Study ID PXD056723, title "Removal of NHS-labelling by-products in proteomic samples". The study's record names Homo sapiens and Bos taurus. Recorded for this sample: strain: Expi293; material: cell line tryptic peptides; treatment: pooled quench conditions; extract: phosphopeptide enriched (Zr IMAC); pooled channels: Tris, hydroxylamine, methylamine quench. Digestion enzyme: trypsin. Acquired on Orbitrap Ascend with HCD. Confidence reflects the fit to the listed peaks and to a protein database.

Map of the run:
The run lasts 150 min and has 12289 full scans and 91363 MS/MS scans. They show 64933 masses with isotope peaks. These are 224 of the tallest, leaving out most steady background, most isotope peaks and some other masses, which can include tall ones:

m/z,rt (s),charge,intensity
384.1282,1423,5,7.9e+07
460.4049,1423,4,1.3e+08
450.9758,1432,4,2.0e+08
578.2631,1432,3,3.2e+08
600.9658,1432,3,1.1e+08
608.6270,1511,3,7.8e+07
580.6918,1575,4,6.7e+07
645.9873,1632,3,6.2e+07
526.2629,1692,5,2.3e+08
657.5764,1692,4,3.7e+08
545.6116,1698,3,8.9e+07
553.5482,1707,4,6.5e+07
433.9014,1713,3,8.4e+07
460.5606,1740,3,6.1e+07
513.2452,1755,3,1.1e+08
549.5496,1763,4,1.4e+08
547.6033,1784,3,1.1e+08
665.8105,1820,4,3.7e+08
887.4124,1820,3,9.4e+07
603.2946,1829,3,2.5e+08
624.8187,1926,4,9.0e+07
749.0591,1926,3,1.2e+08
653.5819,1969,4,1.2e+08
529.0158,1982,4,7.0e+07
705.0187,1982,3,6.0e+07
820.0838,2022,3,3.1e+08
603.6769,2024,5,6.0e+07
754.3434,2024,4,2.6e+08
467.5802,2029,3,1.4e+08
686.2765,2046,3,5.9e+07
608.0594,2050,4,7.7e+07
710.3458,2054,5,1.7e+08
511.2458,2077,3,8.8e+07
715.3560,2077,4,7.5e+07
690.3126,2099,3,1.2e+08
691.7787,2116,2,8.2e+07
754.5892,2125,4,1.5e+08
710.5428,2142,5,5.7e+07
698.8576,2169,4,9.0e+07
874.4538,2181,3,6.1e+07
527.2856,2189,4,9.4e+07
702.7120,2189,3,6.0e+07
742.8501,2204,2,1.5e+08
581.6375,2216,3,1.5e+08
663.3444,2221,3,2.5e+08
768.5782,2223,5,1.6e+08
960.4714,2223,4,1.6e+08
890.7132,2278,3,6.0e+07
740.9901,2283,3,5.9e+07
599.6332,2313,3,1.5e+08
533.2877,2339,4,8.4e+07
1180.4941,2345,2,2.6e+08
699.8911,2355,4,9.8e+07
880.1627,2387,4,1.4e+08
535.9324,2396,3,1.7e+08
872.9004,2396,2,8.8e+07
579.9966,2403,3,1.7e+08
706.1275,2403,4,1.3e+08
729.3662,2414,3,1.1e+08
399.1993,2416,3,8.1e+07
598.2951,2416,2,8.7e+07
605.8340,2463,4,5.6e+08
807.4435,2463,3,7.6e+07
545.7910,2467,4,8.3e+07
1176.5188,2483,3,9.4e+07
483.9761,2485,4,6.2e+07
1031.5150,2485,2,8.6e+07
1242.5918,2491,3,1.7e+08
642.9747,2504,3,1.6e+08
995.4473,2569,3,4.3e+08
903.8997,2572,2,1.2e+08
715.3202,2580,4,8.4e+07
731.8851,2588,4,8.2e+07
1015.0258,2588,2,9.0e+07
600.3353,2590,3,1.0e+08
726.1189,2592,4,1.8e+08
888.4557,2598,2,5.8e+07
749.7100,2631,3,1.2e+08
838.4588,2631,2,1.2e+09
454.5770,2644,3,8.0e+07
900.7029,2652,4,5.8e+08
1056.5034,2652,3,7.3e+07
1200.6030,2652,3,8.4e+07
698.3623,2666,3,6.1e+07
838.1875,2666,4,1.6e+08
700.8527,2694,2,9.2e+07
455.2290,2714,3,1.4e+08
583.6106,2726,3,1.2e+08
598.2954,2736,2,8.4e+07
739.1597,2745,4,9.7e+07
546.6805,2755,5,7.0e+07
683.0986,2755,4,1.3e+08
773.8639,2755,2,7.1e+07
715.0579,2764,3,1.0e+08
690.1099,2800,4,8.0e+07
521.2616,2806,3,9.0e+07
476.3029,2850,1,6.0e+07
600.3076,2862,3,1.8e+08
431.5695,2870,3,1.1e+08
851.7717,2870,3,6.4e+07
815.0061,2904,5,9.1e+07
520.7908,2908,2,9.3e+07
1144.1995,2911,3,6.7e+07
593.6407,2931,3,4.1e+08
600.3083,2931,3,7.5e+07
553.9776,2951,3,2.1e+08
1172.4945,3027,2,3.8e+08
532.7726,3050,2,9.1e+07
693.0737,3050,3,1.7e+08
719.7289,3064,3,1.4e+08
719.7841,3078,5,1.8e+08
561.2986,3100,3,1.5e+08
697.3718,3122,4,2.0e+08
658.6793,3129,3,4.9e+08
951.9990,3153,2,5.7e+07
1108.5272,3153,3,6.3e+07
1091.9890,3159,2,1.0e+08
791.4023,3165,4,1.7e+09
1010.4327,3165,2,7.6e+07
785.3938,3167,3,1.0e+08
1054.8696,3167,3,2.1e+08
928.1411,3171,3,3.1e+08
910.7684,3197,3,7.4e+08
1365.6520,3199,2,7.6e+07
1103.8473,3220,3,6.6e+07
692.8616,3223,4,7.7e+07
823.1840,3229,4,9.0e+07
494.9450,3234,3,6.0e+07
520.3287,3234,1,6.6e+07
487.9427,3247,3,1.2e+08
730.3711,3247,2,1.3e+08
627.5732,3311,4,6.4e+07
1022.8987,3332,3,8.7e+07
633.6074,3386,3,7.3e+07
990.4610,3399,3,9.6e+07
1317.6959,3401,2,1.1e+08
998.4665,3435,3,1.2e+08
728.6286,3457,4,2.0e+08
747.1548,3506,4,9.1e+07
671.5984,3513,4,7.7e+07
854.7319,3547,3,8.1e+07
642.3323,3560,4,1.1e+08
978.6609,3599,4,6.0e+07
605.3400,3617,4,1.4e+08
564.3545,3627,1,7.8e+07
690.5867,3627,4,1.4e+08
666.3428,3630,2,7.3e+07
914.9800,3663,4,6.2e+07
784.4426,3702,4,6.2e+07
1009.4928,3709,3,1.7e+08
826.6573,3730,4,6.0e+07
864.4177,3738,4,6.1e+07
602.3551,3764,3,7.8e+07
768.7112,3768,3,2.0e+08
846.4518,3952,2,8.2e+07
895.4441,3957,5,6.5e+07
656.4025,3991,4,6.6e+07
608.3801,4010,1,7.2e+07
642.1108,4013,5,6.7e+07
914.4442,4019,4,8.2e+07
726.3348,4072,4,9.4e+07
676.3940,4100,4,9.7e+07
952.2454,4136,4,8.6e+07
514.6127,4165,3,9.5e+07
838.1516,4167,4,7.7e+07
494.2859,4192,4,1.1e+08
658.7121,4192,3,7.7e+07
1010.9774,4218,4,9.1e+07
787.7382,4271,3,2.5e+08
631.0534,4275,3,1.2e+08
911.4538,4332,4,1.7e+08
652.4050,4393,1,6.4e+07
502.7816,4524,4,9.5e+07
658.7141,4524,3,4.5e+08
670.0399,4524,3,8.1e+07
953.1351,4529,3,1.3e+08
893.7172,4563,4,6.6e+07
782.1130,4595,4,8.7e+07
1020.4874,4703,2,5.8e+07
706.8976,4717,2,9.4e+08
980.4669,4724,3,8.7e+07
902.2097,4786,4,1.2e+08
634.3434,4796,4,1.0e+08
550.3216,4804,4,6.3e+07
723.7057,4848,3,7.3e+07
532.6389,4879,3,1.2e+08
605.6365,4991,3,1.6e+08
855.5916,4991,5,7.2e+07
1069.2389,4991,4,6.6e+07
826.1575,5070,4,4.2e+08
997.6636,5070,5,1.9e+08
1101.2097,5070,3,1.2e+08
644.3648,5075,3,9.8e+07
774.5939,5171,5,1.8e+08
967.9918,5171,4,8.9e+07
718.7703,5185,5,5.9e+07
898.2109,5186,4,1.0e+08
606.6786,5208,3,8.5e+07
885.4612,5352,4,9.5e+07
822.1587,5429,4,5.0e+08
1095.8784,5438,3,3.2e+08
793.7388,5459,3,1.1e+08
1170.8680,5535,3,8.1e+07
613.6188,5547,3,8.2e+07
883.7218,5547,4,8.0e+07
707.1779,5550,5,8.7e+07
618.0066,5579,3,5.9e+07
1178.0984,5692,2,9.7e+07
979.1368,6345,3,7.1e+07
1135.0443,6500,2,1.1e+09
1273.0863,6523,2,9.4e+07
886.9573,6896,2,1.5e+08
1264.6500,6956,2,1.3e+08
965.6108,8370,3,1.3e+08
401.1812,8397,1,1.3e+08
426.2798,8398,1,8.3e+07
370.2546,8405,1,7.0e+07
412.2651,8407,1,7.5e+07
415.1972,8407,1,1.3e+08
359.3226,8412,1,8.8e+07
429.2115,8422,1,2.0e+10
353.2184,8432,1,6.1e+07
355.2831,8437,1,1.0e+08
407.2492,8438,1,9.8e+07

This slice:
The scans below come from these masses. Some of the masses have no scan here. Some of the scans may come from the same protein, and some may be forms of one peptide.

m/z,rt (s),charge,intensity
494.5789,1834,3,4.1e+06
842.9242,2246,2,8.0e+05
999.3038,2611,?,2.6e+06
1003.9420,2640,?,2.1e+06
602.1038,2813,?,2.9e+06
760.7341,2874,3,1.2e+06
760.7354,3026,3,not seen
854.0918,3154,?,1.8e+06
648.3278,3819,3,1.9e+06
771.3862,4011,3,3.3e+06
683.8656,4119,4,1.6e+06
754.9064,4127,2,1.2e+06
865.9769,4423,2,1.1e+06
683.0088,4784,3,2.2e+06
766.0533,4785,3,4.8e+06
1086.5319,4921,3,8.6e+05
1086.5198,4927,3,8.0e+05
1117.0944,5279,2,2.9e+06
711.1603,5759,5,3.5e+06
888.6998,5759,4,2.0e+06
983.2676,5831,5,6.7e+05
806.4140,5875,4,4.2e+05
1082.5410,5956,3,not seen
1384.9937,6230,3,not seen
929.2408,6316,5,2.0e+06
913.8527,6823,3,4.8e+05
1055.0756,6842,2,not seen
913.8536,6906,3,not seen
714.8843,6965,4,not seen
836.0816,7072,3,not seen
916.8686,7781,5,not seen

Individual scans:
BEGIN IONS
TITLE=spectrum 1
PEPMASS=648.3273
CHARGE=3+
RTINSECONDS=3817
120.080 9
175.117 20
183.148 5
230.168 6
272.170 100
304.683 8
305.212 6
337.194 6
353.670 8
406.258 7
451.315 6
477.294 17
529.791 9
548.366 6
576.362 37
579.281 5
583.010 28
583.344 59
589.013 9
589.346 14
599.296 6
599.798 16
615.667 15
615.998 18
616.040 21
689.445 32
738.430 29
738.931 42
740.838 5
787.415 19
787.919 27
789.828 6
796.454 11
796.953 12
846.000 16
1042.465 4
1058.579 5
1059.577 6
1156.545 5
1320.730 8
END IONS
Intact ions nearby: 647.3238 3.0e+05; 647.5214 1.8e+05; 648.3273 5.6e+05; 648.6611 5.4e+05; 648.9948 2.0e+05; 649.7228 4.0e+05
Peptide call: (+304.21)-TAVIPINGS(+79.97)PRT(+79.97)PR
Conf.: 99%
From: Retinoblastoma-associated protein (RB1, P06400)
Peak labels: 175.117 = y1+, 272.170 = y2+, 353.670 = y5++, 406.258 = b1+, 477.294 = b2+, 576.362 = b3+, 689.445 = b4+, 304.683 = y5-H3PO4++, 1156.545 = y10-H3PO4+, 787.415 = b12-H3PO4++, 548.366 = a3+, 615.667 = p-H3PO4+++, 305.212 = tag ion, 615.998 = p-H3PO4+++ isotope, 787.919 = b12-H3PO4++ isotope

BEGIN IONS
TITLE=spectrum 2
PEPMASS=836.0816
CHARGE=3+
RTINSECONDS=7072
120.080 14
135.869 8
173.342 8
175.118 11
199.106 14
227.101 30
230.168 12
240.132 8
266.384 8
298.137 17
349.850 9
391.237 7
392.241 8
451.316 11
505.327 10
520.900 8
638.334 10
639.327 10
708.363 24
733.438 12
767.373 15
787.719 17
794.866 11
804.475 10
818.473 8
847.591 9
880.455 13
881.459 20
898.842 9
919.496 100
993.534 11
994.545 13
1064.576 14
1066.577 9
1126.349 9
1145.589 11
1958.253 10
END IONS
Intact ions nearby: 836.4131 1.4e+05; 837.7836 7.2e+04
Peptide call: (+304.21)-SILDADPEAQALLEIS(+79.97)GHSR
Conf.: 60%
Lower-ranked matches: (+304.21)-SILDADPEAQALLEISGHS(+79.97)R, 40%
From: MTOR-associated protein MEAK7 (MEAK7, Q6P9B6)
Peak labels, assuming the first: 175.118 = y1+, 392.241 = b1+, 505.327 = b2+, 733.438 = b4+, 804.475 = b5+, 919.496 = b6+, 1145.589 = b8+, 638.334 = y6-H3PO4+, 767.373 = y7-H3PO4+, 880.455 = y8-H3PO4+, 993.534 = y9-H3PO4+, 1064.576 = y10-H3PO4+, 199.106 = int PE-CO, 227.101 = int PE, 298.137 = int PEA, 994.545 = y9-H3PO4+ isotope

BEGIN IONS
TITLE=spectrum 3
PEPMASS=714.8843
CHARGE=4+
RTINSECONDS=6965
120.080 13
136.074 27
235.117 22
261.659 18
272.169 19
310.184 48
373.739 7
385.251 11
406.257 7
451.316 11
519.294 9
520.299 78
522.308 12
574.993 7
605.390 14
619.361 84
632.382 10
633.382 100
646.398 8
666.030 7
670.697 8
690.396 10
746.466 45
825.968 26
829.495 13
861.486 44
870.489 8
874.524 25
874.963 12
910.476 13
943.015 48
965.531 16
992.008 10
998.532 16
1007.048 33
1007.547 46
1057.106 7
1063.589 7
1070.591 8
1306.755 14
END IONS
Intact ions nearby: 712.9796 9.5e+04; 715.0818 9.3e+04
Peptide call: (+304.21)-TNILQYASTRPPTLS(+79.97)PIPHIPR
Conf.: 90%
Lower-ranked matches: (+304.21)-TNILQYASTRPPT(+79.97)LSPIPHIPR, 5%
From: Retinoblastoma-associated protein (RB1, P06400)
Peak labels, assuming the first: 272.169 = y2+, 385.251 = y3+, 522.308 = y4+, 261.659 = y4++, 619.361 = y5+, 310.184 = y5++, 829.495 = y7+, 874.963 = y15++, 910.476 = y16++, 992.008 = y17++, 406.257 = b1+, 520.299 = b2+, 633.382 = b3+, 746.466 = b4+, 874.524 = b5+, 1306.755 = y12-H3PO4+, 825.968 = y15-H3PO4++, 861.486 = y16-H3PO4++, 943.015 = y17-H3PO4++, 1007.048 = y18-H3PO4++, 1063.589 = y19-H3PO4++, 965.531 = b15-H3PO4++, 1070.591 = b17-H3PO4++, 605.390 = a3+, 690.396 = p-H3PO4++++, 235.117 = int PH, 136.074 = Imm-Y, 1007.547 = y18-H3PO4++ isotope

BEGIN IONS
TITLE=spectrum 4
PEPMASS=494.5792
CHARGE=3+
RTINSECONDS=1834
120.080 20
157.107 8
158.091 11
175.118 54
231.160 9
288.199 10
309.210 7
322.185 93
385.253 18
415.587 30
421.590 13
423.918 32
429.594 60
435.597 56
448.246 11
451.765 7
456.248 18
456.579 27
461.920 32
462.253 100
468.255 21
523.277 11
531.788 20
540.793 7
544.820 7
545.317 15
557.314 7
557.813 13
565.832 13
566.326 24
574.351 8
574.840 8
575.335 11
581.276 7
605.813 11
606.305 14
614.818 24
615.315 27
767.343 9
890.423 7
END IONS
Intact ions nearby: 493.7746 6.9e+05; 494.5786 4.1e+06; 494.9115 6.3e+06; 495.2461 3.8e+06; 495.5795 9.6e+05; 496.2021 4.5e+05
Peptide call: (+304.21)-RRS(+79.97)FNDFR
Conf.: 99%
From: Phosphatidylinositol 4-kinase alpha (PI4KA, P42356)
Peak labels: 175.118 = y1+, 322.185 = y2+, 231.160 = b1++, 309.210 = b2++, 157.107 = y1-H2O+, 158.091 = y1-NH3+, 767.343 = y6-H3PO4+, 531.788 = b6-H3PO4++, 461.920 = p-H3PO4+++, 120.080 = Imm-F

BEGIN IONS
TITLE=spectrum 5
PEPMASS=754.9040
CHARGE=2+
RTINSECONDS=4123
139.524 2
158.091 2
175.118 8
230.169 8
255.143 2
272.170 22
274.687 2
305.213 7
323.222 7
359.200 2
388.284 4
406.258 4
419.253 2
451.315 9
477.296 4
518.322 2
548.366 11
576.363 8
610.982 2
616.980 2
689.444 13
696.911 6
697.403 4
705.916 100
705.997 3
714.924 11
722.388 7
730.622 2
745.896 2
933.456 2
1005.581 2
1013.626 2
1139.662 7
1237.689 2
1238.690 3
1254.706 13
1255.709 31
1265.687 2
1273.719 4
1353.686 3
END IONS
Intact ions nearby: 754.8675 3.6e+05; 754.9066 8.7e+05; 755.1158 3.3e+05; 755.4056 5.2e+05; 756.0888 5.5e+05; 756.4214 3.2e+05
Compared with scan 1, this peptide measures about 434.17 Da lighter. The peaks in common include scan 1's b1+, b2+, b3+, b4+, y1+ and y2+.
Peptide call: (+304.21)-TAVIPINGS(+79.97)PR
Conf.: 99%
From: Retinoblastoma-associated protein (RB1, P06400)
Peak labels: 175.118 = y1+, 272.170 = y2+, 933.456 = y8+, 406.258 = b1+, 477.296 = b2+, 576.363 = b3+, 689.444 = b4+, 1013.626 = b7+, 158.091 = y1-NH3+, 255.143 = y2-NH3+, 722.388 = y7-H3PO4+, 1005.581 = y10-H3PO4+, 1139.662 = b9-H3PO4+, 548.366 = a3+, 705.916 = p-H3PO4++, 745.896 = p-H2O++, 305.213 = tag ion

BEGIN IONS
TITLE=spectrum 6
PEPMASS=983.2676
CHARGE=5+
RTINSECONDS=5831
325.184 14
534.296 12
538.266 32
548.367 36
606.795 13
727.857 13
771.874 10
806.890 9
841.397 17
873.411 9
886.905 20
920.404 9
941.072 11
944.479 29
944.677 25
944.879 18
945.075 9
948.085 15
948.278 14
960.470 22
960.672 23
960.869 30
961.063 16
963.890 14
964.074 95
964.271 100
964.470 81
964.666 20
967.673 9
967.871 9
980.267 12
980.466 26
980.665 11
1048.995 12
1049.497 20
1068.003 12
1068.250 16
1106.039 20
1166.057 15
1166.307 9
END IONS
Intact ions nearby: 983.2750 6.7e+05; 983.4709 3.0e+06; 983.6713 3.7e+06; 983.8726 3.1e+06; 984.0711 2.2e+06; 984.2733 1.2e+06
Peptide call: (+304.21)-DREGPTDHLESAC(+57.02)PLNLPLQNNHTAADMYLS(+79.97)PVRS(+79.97)PK(+304.21)
Conf.: 45%
Lower-ranked matches: (+304.21)-DREGPTDHLESAC(+57.02)PLNLPLQNNHT(+79.97)AADMYLSPVRS(+79.97)PK(+304.21), 5%; (+304.21)-DREGPTDHLESAC(+57.02)PLNLPLQNNHTAADMY(+79.97)LSPVRS(+79.97)PK(+304.21), 5%
From: Retinoblastoma-associated protein (RB1, P06400), if the peptide is right
Peak labels, assuming the first: 548.367 = y2+, 534.296 = y6++, 538.266 = b7++, 606.795 = b8++, 727.857 = b10++, 806.890 = b12++, 886.905 = b13++, 1048.995 = b16++, 1049.497 = b16++ isotope

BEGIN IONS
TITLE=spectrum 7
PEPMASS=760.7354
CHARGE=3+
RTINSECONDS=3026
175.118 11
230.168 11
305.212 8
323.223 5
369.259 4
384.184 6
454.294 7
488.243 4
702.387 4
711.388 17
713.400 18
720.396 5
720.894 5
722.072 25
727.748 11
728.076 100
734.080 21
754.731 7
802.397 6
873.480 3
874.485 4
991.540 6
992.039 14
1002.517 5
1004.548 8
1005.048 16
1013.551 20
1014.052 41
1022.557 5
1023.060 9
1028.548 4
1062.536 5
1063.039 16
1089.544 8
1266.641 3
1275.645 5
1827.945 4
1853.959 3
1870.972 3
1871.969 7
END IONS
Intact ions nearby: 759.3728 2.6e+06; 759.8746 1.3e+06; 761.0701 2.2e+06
Peptide call: (+304.21)-K(+304.21)TS(+79.97)SVSSISQVSPER
Conf.: 85%
Lower-ranked matches: (+304.21)-K(+304.21)T(+79.97)SSVSSISQVSPER, 10%
From: Phosphatidylinositol 4-kinase alpha (PI4KA, P42356)
Peak labels, assuming the first: 175.118 = y1+, 488.243 = y4+, 802.397 = y7+, 1002.517 = y9+, 1089.544 = y10+, 1275.645 = y12+, 369.259 = b1++, 384.184 = y3-NH3+, 454.294 = b3-H3PO4++, 1004.548 = b14-H3PO4++, 728.076 = p-H3PO4+++, 754.731 = p-H2O+++, 305.212 = tag ion, 1005.048 = b14-H3PO4++ isotope

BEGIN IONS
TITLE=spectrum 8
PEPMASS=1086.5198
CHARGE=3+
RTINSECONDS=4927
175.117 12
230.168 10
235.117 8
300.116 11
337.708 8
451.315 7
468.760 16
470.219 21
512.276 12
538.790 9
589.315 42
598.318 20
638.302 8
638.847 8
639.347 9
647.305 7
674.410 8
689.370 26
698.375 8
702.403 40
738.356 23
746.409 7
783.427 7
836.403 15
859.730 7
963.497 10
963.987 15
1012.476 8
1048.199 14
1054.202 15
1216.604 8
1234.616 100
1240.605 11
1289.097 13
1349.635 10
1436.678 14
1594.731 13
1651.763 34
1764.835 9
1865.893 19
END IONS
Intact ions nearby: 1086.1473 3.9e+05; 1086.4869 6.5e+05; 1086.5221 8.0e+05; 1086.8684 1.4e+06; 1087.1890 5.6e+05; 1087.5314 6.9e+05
Peptide call: (+304.21)-S(+79.97)QSLPHSATVTLGGTSDPSTLSSSALSER
Conf.: 55%
Lower-ranked matches: (+304.21)-SQS(+79.97)LPHSATVTLGGTSDPSTLSSSALSER, 40%
From: TBC1 domain family member 22A (TBC1D22A, Q8WUA7)
Peak labels, assuming the first: 175.117 = y1+, 836.403 = y8+, 1234.616 = y12+, 1349.635 = y13+, 1436.678 = y14+, 1594.731 = y16+, 1651.763 = y17+, 1764.835 = y18+, 1865.893 = y19+, 647.305 = b9++, 1012.476 = b17++, 1216.604 = y12-H2O+, 589.315 = b3-H3PO4+, 702.403 = b4-H3PO4+, 468.760 = b6-H3PO4++, 512.276 = b7-H3PO4++, 598.318 = b9-H3PO4++, 638.302 = b9-H2O++, 698.375 = b11-H3PO4++, 738.356 = b11-H2O++, 783.427 = b13-H3PO4++, 963.497 = b17-H3PO4++, 235.117 = int PH, 300.116 = int SDP

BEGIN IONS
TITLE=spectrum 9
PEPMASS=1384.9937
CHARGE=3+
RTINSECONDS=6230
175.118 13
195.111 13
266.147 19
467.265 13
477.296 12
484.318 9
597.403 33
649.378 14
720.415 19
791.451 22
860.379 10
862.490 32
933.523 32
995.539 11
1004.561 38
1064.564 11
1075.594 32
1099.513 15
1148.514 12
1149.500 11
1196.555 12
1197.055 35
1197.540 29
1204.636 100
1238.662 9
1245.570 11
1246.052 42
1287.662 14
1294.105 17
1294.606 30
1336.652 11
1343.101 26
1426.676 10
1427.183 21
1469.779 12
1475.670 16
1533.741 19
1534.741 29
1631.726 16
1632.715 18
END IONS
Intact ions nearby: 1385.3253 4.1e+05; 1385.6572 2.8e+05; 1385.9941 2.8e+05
Peptide call: (+304.21)-TAATAAAAAAEPPAPPPPPPPEEDPEQDS(+79.97)GPEDLPLVR
Conf.: 99%
From: Retinoblastoma-associated protein (RB1, P06400)
Peak labels: 175.118 = y1+, 484.318 = y4+, 597.403 = y5+, 995.539 = y9+, 1631.726 = y14+, 477.296 = b2+, 649.378 = b4+, 720.415 = b5+, 791.451 = b6+, 862.490 = b7+, 933.523 = b8+, 1004.561 = b9+, 1075.594 = b10+, 1204.636 = b11+, 1469.779 = b14+, 1064.564 = y10-H3PO4+, 1533.741 = y14-H3PO4+, 1099.513 = y20-H3PO4++, 1196.555 = y22-H3PO4++, 195.111 = int PP, 266.147 = int PPA, 1534.741 = y14-H3PO4+ isotope

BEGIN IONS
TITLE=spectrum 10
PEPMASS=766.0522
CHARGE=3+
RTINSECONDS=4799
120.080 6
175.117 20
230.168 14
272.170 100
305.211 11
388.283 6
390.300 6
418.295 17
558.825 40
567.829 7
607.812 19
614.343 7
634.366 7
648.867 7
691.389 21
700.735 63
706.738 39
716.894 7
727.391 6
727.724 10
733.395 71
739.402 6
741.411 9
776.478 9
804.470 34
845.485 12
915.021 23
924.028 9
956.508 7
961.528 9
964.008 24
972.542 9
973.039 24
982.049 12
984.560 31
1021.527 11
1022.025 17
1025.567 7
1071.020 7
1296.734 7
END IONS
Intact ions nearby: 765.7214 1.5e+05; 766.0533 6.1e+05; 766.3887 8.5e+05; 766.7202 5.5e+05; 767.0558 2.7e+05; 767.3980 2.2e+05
Peptide call: (+304.21)-ISEGLPT(+79.97)PTK(+304.21)MT(+79.97)PR
Conf.: 85%
Lower-ranked matches: (+304.21)-ISEGLPT(+79.97)PT(+79.97)K(+304.21)MTPR, 10%
From: Retinoblastoma-associated protein (RB1, P06400)
Peak labels, assuming the first: 175.117 = y1+, 272.170 = y2+, 607.812 = y7++, 418.295 = b1+, 634.366 = b3+, 691.389 = b4+, 804.470 = b5+, 558.825 = y7-H3PO4++, 984.560 = b7-H3PO4+, 964.008 = b12-H3PO4++, 390.300 = a1+, 776.478 = a5+, 733.395 = p-H3PO4+++, 305.211 = tag ion

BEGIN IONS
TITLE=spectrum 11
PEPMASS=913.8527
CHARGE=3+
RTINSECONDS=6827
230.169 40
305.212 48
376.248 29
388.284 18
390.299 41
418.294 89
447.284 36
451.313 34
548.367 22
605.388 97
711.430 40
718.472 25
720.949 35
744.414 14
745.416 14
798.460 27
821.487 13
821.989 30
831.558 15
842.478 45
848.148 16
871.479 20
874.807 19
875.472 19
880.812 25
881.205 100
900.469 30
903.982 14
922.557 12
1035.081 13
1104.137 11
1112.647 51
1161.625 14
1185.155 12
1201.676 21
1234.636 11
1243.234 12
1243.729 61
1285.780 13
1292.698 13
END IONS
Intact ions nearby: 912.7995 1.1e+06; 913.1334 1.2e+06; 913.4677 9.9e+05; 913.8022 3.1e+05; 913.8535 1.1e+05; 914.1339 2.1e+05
Peptide call: (+304.21)-IPGGNIYIS(+79.97)PLK(+304.21)SPYK(+304.21)
Conf.: 90%
From: Retinoblastoma-associated protein (RB1, P06400)
Peak labels: 451.313 = y1+, 711.430 = y3+, 798.460 = y4+, 720.949 = y7++, 1161.625 = y15++, 418.294 = b1+, 1112.647 = y15-H3PO4++, 1201.676 = b9-H3PO4+, 922.557 = b12-H3PO4++, 390.299 = a1+, 305.212 = tag ion

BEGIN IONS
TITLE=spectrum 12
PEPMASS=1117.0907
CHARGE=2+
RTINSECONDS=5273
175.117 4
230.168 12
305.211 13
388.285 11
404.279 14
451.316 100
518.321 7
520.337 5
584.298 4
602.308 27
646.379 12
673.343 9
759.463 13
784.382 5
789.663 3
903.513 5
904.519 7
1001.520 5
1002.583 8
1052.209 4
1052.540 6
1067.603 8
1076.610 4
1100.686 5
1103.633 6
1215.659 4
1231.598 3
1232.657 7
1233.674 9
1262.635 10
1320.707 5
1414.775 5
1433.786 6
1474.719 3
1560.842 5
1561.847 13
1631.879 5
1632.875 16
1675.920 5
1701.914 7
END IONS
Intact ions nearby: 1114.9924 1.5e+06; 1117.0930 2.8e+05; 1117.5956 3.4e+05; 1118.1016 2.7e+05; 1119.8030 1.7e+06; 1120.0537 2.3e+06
Peptide call: (+304.21)-VNQIGSVTESLQAC(+47.98)K(+304.21)
Conf.: 90%
From: Alpha-enolase (ENO1, P06733) (or a close relative)
Peak labels: 451.316 = y1+, 602.308 = y2+, 673.343 = y3+, 1001.520 = y6+, 1231.598 = y8+, 1474.719 = y11+, 404.279 = b1+, 518.321 = b2+, 646.379 = b3+, 759.463 = b4+, 903.513 = b6+, 1002.583 = b7+, 1103.633 = b8+, 1560.842 = b12+, 1631.879 = b13+, 584.298 = y2-H2O+, 784.382 = y4-NH3+, 1414.775 = b11-H2O+, 305.211 = tag ion

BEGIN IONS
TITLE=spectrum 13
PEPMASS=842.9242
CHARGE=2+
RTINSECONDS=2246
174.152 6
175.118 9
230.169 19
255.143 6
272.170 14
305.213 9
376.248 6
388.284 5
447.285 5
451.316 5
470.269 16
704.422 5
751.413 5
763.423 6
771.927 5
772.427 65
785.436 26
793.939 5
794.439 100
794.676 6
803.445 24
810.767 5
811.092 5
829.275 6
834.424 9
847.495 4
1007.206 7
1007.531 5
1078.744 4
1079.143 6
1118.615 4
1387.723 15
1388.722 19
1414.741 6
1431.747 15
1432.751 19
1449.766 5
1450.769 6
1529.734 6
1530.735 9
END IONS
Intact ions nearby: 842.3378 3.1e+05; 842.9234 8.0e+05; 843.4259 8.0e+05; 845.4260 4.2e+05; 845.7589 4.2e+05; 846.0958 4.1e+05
Peptide call: (+304.21)-AASVAAATTS(+79.97)PTPR
Conf.: 70%
Lower-ranked matches: (+304.21)-AASVAAAT(+79.97)TSPTPR, 10%; (+304.21)-AASVAAATT(+79.97)SPTPR, 5%
From: Zinc finger protein 652 (ZNF652, Q9Y2D9)
Peak labels, assuming the first: 175.118 = y1+, 272.170 = y2+, 470.269 = y4+, 376.248 = b1+, 447.285 = b2+, 704.422 = b5+, 255.143 = y2-NH3+, 793.939 = p-H3PO4++, 305.213 = tag ion

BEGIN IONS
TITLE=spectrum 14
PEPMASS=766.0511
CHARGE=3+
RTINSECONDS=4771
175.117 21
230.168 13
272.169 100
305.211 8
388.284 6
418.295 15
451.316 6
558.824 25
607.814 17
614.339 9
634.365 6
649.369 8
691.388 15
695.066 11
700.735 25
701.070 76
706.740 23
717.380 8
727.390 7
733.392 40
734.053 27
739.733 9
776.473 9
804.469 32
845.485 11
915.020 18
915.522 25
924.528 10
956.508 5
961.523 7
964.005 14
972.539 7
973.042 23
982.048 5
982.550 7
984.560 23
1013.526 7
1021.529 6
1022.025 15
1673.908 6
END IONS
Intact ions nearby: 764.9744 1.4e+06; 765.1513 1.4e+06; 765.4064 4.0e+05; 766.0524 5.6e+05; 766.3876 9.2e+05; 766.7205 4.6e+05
Same precursor as scan 10 and at about the same time. Shared peaks include scan 10's b1+, b3+, b4+, b5+, y1+, y2+ and y7++.
Peptide call: (+304.21)-ISEGLPT(+79.97)PTK(+304.21)MT(+79.97)PR
Conf.: 90%
Lower-ranked matches: (+304.21)-ISEGLPT(+79.97)PT(+79.97)K(+304.21)MTPR, 10%
From: Retinoblastoma-associated protein (RB1, P06400)
Peak labels, assuming the first: 175.117 = y1+, 272.169 = y2+, 607.814 = y7++, 418.295 = b1+, 634.365 = b3+, 691.388 = b4+, 804.469 = b5+, 558.824 = y7-H3PO4++, 984.560 = b7-H3PO4+, 964.005 = b12-H3PO4++, 776.473 = a5+, 733.392 = p-H3PO4+++, 305.211 = tag ion

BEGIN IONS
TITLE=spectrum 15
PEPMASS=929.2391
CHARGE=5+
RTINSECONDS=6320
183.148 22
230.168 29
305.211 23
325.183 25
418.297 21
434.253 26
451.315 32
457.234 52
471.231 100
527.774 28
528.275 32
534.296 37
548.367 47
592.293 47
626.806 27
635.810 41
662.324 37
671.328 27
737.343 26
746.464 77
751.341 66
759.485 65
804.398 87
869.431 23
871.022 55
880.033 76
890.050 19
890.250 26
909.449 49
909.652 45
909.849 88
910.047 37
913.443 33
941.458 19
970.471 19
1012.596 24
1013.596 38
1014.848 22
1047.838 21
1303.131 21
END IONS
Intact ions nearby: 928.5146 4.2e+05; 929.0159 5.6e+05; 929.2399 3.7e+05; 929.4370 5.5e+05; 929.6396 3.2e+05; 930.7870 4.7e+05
Peptide call: (+304.21)-EGPTDHLESAC(+57.02)PLNLPLQNNHTAADMYLS(+79.97)PVRS(+79.97)PK(+304.21) picked at isotope +1
Conf.: 60%
Lower-ranked matches: (+304.21)-EGPTDHLESAC(+57.02)PLNLPLQNNHTAADMY(+79.97)LSPVRS(+79.97)PK(+304.21) picked at isotope +1, 15%; (+304.21)-EGPTDHLESAC(+57.02)PLNLPLQNNHT(+79.97)AADMYLSPVRS(+79.97)PK(+304.21) picked at isotope +1, 10%
From: Retinoblastoma-associated protein (RB1, P06400)
Peak labels, assuming the first: 451.315 = y1+, 548.367 = y2+, 534.296 = y6++, 434.253 = b1+, 804.398 = b5+, 941.458 = b6+, 471.231 = b6++, 527.774 = b7++, 592.293 = b8++, 635.810 = b9++, 671.328 = b10++, 751.341 = b11++, 1303.131 = y20-H3PO4++, 626.806 = b9-H2O++, 662.324 = b10-H2O++, 909.449 = p-H3PO4^5, 325.183 = int PLN, 305.211 = tag ion, 528.275 = b7++ isotope, 909.652 = p-H3PO4^5 isotope, 909.849 = p-H3PO4^5 2nd isotope, 910.047 = p-H3PO4^5 3rd isotope

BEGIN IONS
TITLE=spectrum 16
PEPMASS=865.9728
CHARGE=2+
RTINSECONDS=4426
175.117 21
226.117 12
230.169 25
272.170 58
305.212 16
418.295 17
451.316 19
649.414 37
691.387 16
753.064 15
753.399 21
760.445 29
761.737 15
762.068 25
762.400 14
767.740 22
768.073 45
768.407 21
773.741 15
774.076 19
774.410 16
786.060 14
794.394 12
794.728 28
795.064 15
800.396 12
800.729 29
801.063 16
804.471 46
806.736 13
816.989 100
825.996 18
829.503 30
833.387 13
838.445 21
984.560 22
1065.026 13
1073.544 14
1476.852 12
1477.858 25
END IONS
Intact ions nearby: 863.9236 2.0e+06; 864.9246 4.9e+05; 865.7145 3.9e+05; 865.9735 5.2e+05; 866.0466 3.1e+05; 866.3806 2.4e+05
Against scan 14, the neutral mass is about 565.20 Da lighter. Recurring here: that scan's b1+, b4+ and b5+.
Peptide call: (+304.21)-ISEGLPT(+79.97)PTK(+304.21)
Conf.: 99%
From: Retinoblastoma-associated protein (RB1, P06400)
Peak labels: 451.316 = y1+, 649.414 = y3+, 418.295 = b1+, 691.387 = b4+, 804.471 = b5+, 829.503 = y5-H3PO4+, 984.560 = b7-H3PO4+, 816.989 = p-H3PO4++, 305.212 = tag ion

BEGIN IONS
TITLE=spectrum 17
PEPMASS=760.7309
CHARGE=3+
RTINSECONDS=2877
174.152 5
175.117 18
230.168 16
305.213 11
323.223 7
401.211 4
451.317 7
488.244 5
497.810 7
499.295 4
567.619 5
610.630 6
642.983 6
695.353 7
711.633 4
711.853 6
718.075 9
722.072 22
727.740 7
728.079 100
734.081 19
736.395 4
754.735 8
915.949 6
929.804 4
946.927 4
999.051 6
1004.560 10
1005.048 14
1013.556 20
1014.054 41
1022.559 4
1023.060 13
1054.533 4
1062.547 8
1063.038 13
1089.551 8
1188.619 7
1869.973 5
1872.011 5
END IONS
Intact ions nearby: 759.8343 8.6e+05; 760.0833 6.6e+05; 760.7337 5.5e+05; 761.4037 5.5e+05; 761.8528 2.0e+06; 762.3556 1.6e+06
Same precursor as scan 7, but 2 min earlier. A modification may sit on another residue here, which would move the fragments between the two sites. Shared peaks include that scan's y1+, y4+ and y10+.
Peptide call: (+304.21)-K(+304.21)TSS(+79.97)VSSISQVSPER
Conf.: 50%
Lower-ranked matches: (+304.21)-K(+304.21)TS(+79.97)SVSSISQVSPER, 30%; (+304.21)-K(+304.21)T(+79.97)SSVSSISQVSPER, 10%
From: Phosphatidylinositol 4-kinase alpha (PI4KA, P42356)
Peak labels, assuming the first: 175.117 = y1+, 401.211 = y3+, 488.244 = y4+, 1089.551 = y10+, 1188.619 = y11+, 497.810 = b4-H3PO4++, 1004.560 = b14-H3PO4++, 728.079 = p-H3PO4+++, 754.735 = p-H2O+++, 305.213 = tag ion

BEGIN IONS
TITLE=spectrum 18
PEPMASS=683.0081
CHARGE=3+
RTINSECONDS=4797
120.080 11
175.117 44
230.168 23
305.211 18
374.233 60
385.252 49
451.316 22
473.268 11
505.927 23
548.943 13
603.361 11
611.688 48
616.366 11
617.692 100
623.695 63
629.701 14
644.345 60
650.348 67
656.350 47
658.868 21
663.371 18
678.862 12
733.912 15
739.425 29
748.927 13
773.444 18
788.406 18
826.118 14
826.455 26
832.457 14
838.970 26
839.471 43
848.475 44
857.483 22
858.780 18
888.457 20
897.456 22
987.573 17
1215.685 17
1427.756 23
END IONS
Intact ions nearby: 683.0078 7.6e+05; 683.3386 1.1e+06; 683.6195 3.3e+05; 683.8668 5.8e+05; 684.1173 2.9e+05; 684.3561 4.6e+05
Peptide call: (+304.21)-S(+79.97)PYK(+304.21)FPSS(+79.97)PLR
Conf.: 70%
Lower-ranked matches: (+304.21)-S(+79.97)PYK(+304.21)FPS(+79.97)SPLR, 15%
From: Retinoblastoma-associated protein (RB1, P06400)
Peak labels, assuming the first: 175.117 = y1+, 385.252 = y3+, 788.406 = y10++, 656.350 = b5++, 739.425 = y10-H3PO4++, 650.348 = p-H3PO4+++, 120.080 = Imm-F

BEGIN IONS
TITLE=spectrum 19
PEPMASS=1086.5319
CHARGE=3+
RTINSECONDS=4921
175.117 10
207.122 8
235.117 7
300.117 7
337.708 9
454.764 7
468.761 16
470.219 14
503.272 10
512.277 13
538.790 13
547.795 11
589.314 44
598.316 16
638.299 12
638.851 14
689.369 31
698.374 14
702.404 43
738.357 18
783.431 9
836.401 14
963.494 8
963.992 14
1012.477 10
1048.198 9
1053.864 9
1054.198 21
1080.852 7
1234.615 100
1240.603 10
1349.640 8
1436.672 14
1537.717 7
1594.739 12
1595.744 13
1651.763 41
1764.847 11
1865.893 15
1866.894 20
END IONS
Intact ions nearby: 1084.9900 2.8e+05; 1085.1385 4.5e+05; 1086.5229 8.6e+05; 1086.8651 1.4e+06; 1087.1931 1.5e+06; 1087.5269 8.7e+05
Peptide call: (+304.21)-SQS(+79.97)LPHSATVTLGGTSDPSTLSSSALSER
Conf.: 55%
Lower-ranked matches: (+304.21)-S(+79.97)QSLPHSATVTLGGTSDPSTLSSSALSER, 45%
From: TBC1 domain family member 22A (TBC1D22A, Q8WUA7)
Peak labels, assuming the first: 175.117 = y1+, 836.401 = y8+, 1234.615 = y12+, 1349.640 = y13+, 1436.672 = y14+, 1537.717 = y15+, 1594.739 = y16+, 1651.763 = y17+, 1764.847 = y18+, 1865.893 = y19+, 1012.477 = b17++, 503.272 = b2-NH3+, 589.314 = b3-H3PO4+, 702.404 = b4-H3PO4+, 468.761 = b6-H3PO4++, 512.277 = b7-H3PO4++, 547.795 = b8-H3PO4++, 598.316 = b9-H3PO4++, 638.299 = b9-H2O++, 698.374 = b11-H3PO4++, 738.357 = b11-H2O++, 783.431 = b13-H3PO4++, 963.494 = b17-H3PO4++, 1053.864 = p-H3PO4+++, 1080.852 = p-NH3+++, 207.122 = int PH-CO, 235.117 = int PH, 300.117 = int SDP, 963.992 = b17-H3PO4++ isotope, 1054.198 = p-H3PO4+++ isotope, 1595.744 = y16+ isotope, 1866.894 = y19+ isotope

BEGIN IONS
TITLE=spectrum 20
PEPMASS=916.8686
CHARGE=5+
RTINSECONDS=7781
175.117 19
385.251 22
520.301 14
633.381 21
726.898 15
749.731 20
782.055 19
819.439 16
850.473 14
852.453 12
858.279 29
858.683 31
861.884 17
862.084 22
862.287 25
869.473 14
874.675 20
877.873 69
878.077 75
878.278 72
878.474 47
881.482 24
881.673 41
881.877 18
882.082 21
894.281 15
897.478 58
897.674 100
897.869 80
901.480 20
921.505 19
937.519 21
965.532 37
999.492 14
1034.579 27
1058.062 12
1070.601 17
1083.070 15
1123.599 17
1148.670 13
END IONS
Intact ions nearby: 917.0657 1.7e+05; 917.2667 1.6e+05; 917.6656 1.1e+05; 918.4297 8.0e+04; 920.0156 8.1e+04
Peptide call: (+304.21)-TNILQYASTRPPTLS(+79.97)PIPHIPRS(+79.97)PYK(+304.21)FPSS(+79.97)PLR
Conf.: 30%
Lower-ranked matches: (+304.21)-TNILQYASTRPPTLS(+79.97)PIPHIPRSPYK(+304.21)FPS(+79.97)S(+79.97)PLR, 10%; (+304.21)-TNILQYASTRPPTLS(+79.97)PIPHIPRS(+79.97)PYK(+304.21)FPS(+79.97)SPLR, 5%
From: Retinoblastoma-associated protein (RB1, P06400), if the peptide is right
Peak labels, assuming the first: 175.117 = y1+, 385.251 = y3+, 520.301 = b2+, 633.381 = b3+, 726.898 = b10++, 965.532 = b15-H3PO4++, 1070.601 = b17-H3PO4++

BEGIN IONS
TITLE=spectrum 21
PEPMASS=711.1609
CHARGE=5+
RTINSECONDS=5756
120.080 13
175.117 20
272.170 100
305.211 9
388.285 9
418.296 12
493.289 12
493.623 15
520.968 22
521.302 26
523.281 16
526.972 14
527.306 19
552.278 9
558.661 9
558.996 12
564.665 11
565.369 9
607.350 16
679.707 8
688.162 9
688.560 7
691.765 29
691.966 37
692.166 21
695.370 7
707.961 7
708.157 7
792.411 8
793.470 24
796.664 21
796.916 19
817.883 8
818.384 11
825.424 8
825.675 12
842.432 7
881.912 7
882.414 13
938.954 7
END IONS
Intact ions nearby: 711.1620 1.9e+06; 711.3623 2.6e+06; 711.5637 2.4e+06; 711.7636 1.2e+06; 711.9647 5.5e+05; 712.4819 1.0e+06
Peptide call: (+304.21)-LFLDHDK(+304.21)TLQTDSIDSFETQRT(+79.97)PR
Conf.: 75%
Lower-ranked matches: (+304.21)-LFLDHDK(+304.21)TLQTDSIDS(+79.97)FETQRTPR, 10%; (+304.21)-LFLDHDK(+304.21)TLQTDSIDSFET(+79.97)QRTPR, 5%
From: Retinoblastoma-associated protein (RB1, P06400)
Peak labels, assuming the first: 175.117 = y1+, 272.170 = y2+, 418.296 = b1+, 793.470 = b4+, 523.281 = b6++, 493.289 = b7+++, 526.972 = b8+++, 564.665 = b9+++, 607.350 = b10+++, 552.278 = y9-H3PO4++, 817.883 = y14-H3PO4++, 881.912 = y15-H3PO4++, 120.080 = Imm-F, 305.211 = tag ion, 493.623 = b7+++ isotope, 527.306 = b8+++ isotope, 818.384 = y14-H3PO4++ isotope, 882.414 = y15-H3PO4++ isotope

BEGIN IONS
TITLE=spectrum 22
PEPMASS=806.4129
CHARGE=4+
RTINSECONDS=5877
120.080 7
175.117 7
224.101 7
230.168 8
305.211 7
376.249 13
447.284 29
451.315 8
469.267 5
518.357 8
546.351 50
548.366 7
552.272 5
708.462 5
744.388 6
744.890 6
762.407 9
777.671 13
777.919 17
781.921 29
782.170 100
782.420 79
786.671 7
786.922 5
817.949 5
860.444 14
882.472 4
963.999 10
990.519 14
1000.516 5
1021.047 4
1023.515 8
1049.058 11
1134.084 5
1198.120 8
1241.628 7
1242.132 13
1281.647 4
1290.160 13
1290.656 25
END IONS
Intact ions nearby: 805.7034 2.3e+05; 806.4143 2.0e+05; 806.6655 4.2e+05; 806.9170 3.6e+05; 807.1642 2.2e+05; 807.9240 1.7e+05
Peptide call: (+304.21)-AAVPSGAS(+79.97)TGIYEALELRDNDK(+304.21)TR
Conf.: 55%
Lower-ranked matches: (+304.21)-AAVPSGAST(+79.97)GIYEALELRDNDK(+304.21)TR, 25%; (+304.21)-AAVPS(+79.97)GASTGIYEALELRDNDK(+304.21)TR, 15%
From: Alpha-enolase (ENO1, P06733)
Peak labels, assuming the first: 175.117 = y1+, 708.462 = y3+, 469.267 = y5++, 817.949 = y11++, 882.472 = y12++, 963.999 = y13++, 1049.058 = y15++, 376.249 = b1+, 447.284 = b2+, 546.351 = b3+, 1134.084 = y17-H3PO4++, 1198.120 = y19-H3PO4++, 1241.628 = y20-H3PO4++, 1290.160 = y21-H3PO4++, 518.357 = a3+, 781.921 = p-H3PO4++++, 305.211 = tag ion, 782.170 = p-H3PO4++++ isotope, 782.420 = p-H3PO4++++ 2nd isotope, 1242.132 = y20-H3PO4++ isotope, 1290.656 = y21-H3PO4++ isotope

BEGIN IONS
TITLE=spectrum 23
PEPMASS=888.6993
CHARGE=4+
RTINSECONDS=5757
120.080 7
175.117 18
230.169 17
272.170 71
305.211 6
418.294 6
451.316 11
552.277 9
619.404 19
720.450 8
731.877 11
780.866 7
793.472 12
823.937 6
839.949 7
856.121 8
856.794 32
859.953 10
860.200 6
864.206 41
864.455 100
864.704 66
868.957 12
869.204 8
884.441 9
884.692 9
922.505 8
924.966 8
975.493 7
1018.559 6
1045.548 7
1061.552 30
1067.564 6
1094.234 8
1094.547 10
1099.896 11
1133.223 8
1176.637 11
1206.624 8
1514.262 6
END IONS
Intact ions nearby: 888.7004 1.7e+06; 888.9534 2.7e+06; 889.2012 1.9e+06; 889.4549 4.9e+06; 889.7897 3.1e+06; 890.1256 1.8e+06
Peptide call: (+304.21)-LFLDHDK(+304.21)TLQTDSIDSFETQRT(+79.97)PR
Conf.: 70%
Lower-ranked matches: (+304.21)-LFLDHDK(+304.21)TLQTDSIDS(+79.97)FETQRTPR, 15%; (+304.21)-LFLDHDK(+304.21)TLQTDSIDSFET(+79.97)QRTPR, 5%
From: Retinoblastoma-associated protein (RB1, P06400)
Peak labels, assuming the first: 175.117 = y1+, 272.170 = y2+, 418.294 = b1+, 793.472 = b4+, 1045.548 = b6+, 1018.559 = b12++, 552.277 = y9-H3PO4++, 864.206 = p-H3PO4++++, 884.441 = p-NH3++++, 120.080 = Imm-F, 305.211 = tag ion, 864.455 = p-H3PO4++++ isotope, 864.704 = p-H3PO4++++ 2nd isotope, 884.692 = p-NH3++++ isotope

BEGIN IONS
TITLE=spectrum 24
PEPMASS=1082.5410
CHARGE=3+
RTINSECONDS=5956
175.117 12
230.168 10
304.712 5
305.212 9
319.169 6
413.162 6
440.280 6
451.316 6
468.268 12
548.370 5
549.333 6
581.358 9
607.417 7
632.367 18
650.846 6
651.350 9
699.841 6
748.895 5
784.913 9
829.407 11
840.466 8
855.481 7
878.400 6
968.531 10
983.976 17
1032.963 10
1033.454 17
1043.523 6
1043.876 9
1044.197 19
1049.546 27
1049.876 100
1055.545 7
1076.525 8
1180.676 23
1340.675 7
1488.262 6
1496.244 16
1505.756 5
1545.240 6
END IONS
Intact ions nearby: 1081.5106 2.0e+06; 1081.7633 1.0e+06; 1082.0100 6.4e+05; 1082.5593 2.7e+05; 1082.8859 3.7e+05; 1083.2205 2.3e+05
Peptide call: (+304.21)-YLTASQLVPPDNQDTRS(+79.97)NLDITVGSR picked at isotope +1
Conf.: 75%
Lower-ranked matches: (+304.21)-YLTASQLVPPDNQDT(+79.97)RSNLDITVGSR picked at isotope +1, 15%
From: Phosphatidylinositol 4-kinase alpha (PI4KA, P42356)
Peak labels, assuming the first: 175.117 = y1+, 319.169 = y3+, 632.367 = y6+, 699.841 = y12++, 878.400 = y15++, 1032.963 = y18++, 468.268 = b1+, 581.358 = b2+, 840.466 = b5+, 968.531 = b6+, 1180.676 = b8+, 650.846 = y12-H3PO4++, 829.407 = y15-H3PO4++, 983.976 = y18-H3PO4++, 440.280 = a1+, 1049.546 = p-H3PO4+++, 1076.525 = p-NH3+++, 305.212 = tag ion, 651.350 = y12-H3PO4++ isotope, 1049.876 = p-H3PO4+++ isotope

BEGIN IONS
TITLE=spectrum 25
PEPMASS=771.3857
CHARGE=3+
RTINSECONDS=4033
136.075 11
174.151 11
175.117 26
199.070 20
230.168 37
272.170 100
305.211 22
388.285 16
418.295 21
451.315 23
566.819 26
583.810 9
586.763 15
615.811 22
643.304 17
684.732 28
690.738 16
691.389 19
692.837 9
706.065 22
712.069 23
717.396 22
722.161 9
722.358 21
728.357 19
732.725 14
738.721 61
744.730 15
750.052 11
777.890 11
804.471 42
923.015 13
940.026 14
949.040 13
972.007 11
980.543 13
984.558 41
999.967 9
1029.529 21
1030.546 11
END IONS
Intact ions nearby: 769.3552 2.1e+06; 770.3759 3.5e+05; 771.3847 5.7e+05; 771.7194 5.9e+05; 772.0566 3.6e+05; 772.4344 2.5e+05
Against scan 10, the neutral mass is about 16.00 Da heavier. Shared peaks include scan 10's b1+, b4+, b5+, y1+ and y2+. Moved by the same mass, divided by the ion's charge: scan 10's y7++ to 615.811.
Peptide call: (+304.21)-ISEGLPT(+79.97)PTK(+304.21)M(+15.99)T(+79.97)PR
Conf.: 80%
Lower-ranked matches: (+304.21)-ISEGLPT(+79.97)PT(+79.97)K(+304.21)M(+15.99)TPR, 10%
From: Retinoblastoma-associated protein (RB1, P06400)
Peak labels, assuming the first: 175.117 = y1+, 272.170 = y2+, 615.811 = y7++, 418.295 = b1+, 691.389 = b4+, 804.471 = b5+, 566.819 = y7-H3PO4++, 583.810 = y7-CH4SO++, 984.558 = b7-H3PO4+, 972.007 = b12-H3PO4++, 738.721 = p-H3PO4+++, 750.052 = p-CH4SO+++, 305.211 = tag ion

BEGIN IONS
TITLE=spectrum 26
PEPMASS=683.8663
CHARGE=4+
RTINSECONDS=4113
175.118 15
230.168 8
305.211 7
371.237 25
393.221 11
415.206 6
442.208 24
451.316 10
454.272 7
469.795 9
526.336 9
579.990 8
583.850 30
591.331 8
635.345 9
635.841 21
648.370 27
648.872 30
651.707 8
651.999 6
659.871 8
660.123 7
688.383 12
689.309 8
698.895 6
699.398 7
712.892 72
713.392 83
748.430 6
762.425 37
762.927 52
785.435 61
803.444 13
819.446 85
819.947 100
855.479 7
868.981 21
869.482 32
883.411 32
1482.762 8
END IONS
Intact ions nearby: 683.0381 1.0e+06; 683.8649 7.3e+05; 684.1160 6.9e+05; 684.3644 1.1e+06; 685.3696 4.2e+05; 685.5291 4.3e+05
Peptide call: (+304.21)-K(+304.21)SNLDEEVNVIPPHT(+79.97)PVR
Conf.: 99%
From: Retinoblastoma-associated protein (RB1, P06400)
Peak labels: 175.118 = y1+, 371.237 = y3+, 689.309 = y5+, 883.411 = y7+, 442.208 = y7++, 469.795 = b3++, 526.336 = b4++, 583.850 = b5++, 648.370 = b6++, 712.892 = b7++, 762.425 = b8++, 819.446 = b9++, 868.981 = b10++, 454.272 = y4-H3PO4+, 591.331 = y5-H3PO4+, 688.383 = y6-H3PO4+, 785.435 = y7-H3PO4+, 393.221 = y7-H3PO4++, 305.211 = tag ion, 648.872 = b6++ isotope, 713.392 = b7++ isotope, 762.927 = b8++ isotope, 819.947 = b9++ isotope, 869.482 = b10++ isotope

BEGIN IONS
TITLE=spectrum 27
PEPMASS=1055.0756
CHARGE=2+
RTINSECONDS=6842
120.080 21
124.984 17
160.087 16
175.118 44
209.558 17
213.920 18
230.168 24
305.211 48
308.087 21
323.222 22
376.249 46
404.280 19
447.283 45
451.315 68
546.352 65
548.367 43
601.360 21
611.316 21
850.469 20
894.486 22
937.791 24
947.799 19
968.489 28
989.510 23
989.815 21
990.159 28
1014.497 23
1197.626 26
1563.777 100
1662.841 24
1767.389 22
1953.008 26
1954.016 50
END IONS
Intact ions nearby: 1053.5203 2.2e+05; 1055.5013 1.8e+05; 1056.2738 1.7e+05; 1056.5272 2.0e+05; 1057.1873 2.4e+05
Peptide call: (+304.21)-AAVPSGASTGIYEALELR
Conf.: 85%
From: Alpha-enolase (ENO1, P06733) (or a close relative)
Peak labels: 175.118 = y1+, 601.360 = y5+, 1563.777 = y15+, 1662.841 = y16+, 376.249 = b1+, 447.283 = b2+, 546.352 = b3+, 989.510 = y8-NH3+, 305.211 = tag ion

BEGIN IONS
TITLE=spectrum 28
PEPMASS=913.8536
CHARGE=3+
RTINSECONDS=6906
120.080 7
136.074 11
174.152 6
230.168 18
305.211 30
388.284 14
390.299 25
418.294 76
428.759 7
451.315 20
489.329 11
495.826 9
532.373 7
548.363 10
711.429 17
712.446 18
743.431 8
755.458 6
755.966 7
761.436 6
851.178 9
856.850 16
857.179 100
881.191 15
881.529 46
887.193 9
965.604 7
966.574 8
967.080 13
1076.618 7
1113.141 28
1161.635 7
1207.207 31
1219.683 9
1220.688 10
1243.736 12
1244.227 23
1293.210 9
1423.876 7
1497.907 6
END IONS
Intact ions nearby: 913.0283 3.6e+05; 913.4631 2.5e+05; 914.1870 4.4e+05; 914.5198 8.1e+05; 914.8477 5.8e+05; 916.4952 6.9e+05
The same precursor as scan 11. A modification may sit on another residue here, which would move the fragments between the two sites. Recurring here: scan 11's b1+, y1+, y3+ and y15++.
Peptide call: (+304.21)-IPGGNIYISPLK(+304.21)S(+79.97)PYK(+304.21)
Conf.: 80%
Lower-ranked matches: (+304.21)-IPGGNIYIS(+79.97)PLK(+304.21)SPYK(+304.21), 10%
From: Retinoblastoma-associated protein (RB1, P06400)
Peak labels, assuming the first: 451.315 = y1+, 711.429 = y3+, 1161.635 = y15++, 418.294 = b1+, 743.431 = b5+, 1219.683 = b9+, 755.458 = y8-H3PO4++, 390.299 = a1+, 881.191 = p-H3PO4+++, 136.074 = Imm-Y, 305.211 = tag ion, 755.966 = y8-H3PO4++ isotope, 1220.688 = b9+ isotope

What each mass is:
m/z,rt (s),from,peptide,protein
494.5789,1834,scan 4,(+304.21)-RRS(+79.97)FNDFR,PI4KA
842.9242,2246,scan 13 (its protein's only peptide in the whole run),(+304.21)-AASVAAATTS(+79.97)PTPR (site uncertain),ZNF652 (rests on one peptide)
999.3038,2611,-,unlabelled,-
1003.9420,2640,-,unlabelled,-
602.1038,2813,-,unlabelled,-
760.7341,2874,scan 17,(+304.21)-K(+304.21)TSS(+79.97)VSSISQVSPER (site uncertain),PI4KA
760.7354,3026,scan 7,(+304.21)-K(+304.21)TS(+79.97)SVSSISQVSPER (site uncertain),PI4KA
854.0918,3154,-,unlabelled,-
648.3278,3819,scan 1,(+304.21)-TAVIPINGS(+79.97)PRT(+79.97)PR,RB1
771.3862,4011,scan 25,(+304.21)-ISEGLPT(+79.97)PTK(+304.21)M(+15.99)T(+79.97)PR (site uncertain),RB1
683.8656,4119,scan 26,(+304.21)-K(+304.21)SNLDEEVNVIPPHT(+79.97)PVR,RB1
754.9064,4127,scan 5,(+304.21)-TAVIPINGS(+79.97)PR,RB1
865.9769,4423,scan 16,(+304.21)-ISEGLPT(+79.97)PTK(+304.21),RB1
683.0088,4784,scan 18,(+304.21)-S(+79.97)PYK(+304.21)FPSS(+79.97)PLR (site uncertain),RB1
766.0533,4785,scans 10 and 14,(+304.21)-ISEGLPT(+79.97)PTK(+304.21)MT(+79.97)PR (site uncertain),RB1
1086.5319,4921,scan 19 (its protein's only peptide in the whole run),(+304.21)-SQS(+79.97)LPHSATVTLGGTSDPSTLSSSALSER (site uncertain),TBC1D22A (rests on one peptide)
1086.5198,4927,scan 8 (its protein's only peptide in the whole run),(+304.21)-S(+79.97)QSLPHSATVTLGGTSDPSTLSSSALSER (site uncertain),TBC1D22A (rests on one peptide)
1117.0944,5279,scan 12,(+304.21)-VNQIGSVTESLQAC(+47.98)K(+304.21),ENO1 (or a close relative)
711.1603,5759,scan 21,(+304.21)-LFLDHDK(+304.21)TLQTDSIDSFETQRT(+79.97)PR (site uncertain),RB1
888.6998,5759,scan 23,(+304.21)-LFLDHDK(+304.21)TLQTDSIDSFETQRT(+79.97)PR (site uncertain),RB1
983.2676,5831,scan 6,(+304.21)-DREGPTDHLESAC(+57.02)PLNLPLQNNHTAADMYLS(+79.97)PVRS(+79.97)PK(+304.21) (only a guess),"RB1, if the peptide is right"
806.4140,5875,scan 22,(+304.21)-AAVPSGAS(+79.97)TGIYEALELRDNDK(+304.21)TR (site uncertain),ENO1
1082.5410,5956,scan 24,(+304.21)-YLTASQLVPPDNQDTRS(+79.97)NLDITVGSR picked at isotope +1 (site uncertain),PI4KA
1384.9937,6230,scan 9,(+304.21)-TAATAAAAAAEPPAPPPPPPPEEDPEQDS(+79.97)GPEDLPLVR,RB1
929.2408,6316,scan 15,(+304.21)-EGPTDHLESAC(+57.02)PLNLPLQNNHTAADMYLS(+79.97)PVRS(+79.97)PK(+304.21) picked at isotope +1 (site uncertain),RB1
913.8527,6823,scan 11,(+304.21)-IPGGNIYIS(+79.97)PLK(+304.21)SPYK(+304.21),RB1
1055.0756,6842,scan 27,(+304.21)-AAVPSGASTGIYEALELR,ENO1 (or a close relative)
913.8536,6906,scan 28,(+304.21)-IPGGNIYISPLK(+304.21)S(+79.97)PYK(+304.21) (site uncertain),RB1
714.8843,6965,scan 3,(+304.21)-TNILQYASTRPPTLS(+79.97)PIPHIPR (site uncertain),RB1
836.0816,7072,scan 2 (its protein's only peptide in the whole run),(+304.21)-SILDADPEAQALLEIS(+79.97)GHSR (site uncertain),MEAK7 (rests on one peptide)
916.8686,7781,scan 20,(+304.21)-TNILQYASTRPPTLS(+79.97)PIPHIPRS(+79.97)PYK(+304.21)FPSS(+79.97)PLR (only a guess),"RB1, if the peptide is right"

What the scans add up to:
- Scans 1, 3, 5, 9, 10, 11, 14, 15, 16, 18, 21, 23, 25, 26 and 28: 11 peptides of Retinoblastoma-associated protein (RB1, P06400). These scans cover residues 9-46, 241-254, 335-376, 580-614 and 766-828 of its 928 residues. Scans 6 and 20 may belong here too.
- Scans 4, 7, 17 and 24: 3 peptides of Phosphatidylinositol 4-kinase alpha (PI4KA, P42356). These scans cover residues 228-235, 254-268 and 1420-1445 of its 2102 residues.
- Scans 12, 22 and 27: 3 peptides of Alpha-enolase (ENO1, P06733). These scans cover residues 33-56 and 344-358 of its 434 residues. 2 of the peptides could also come from a close relative.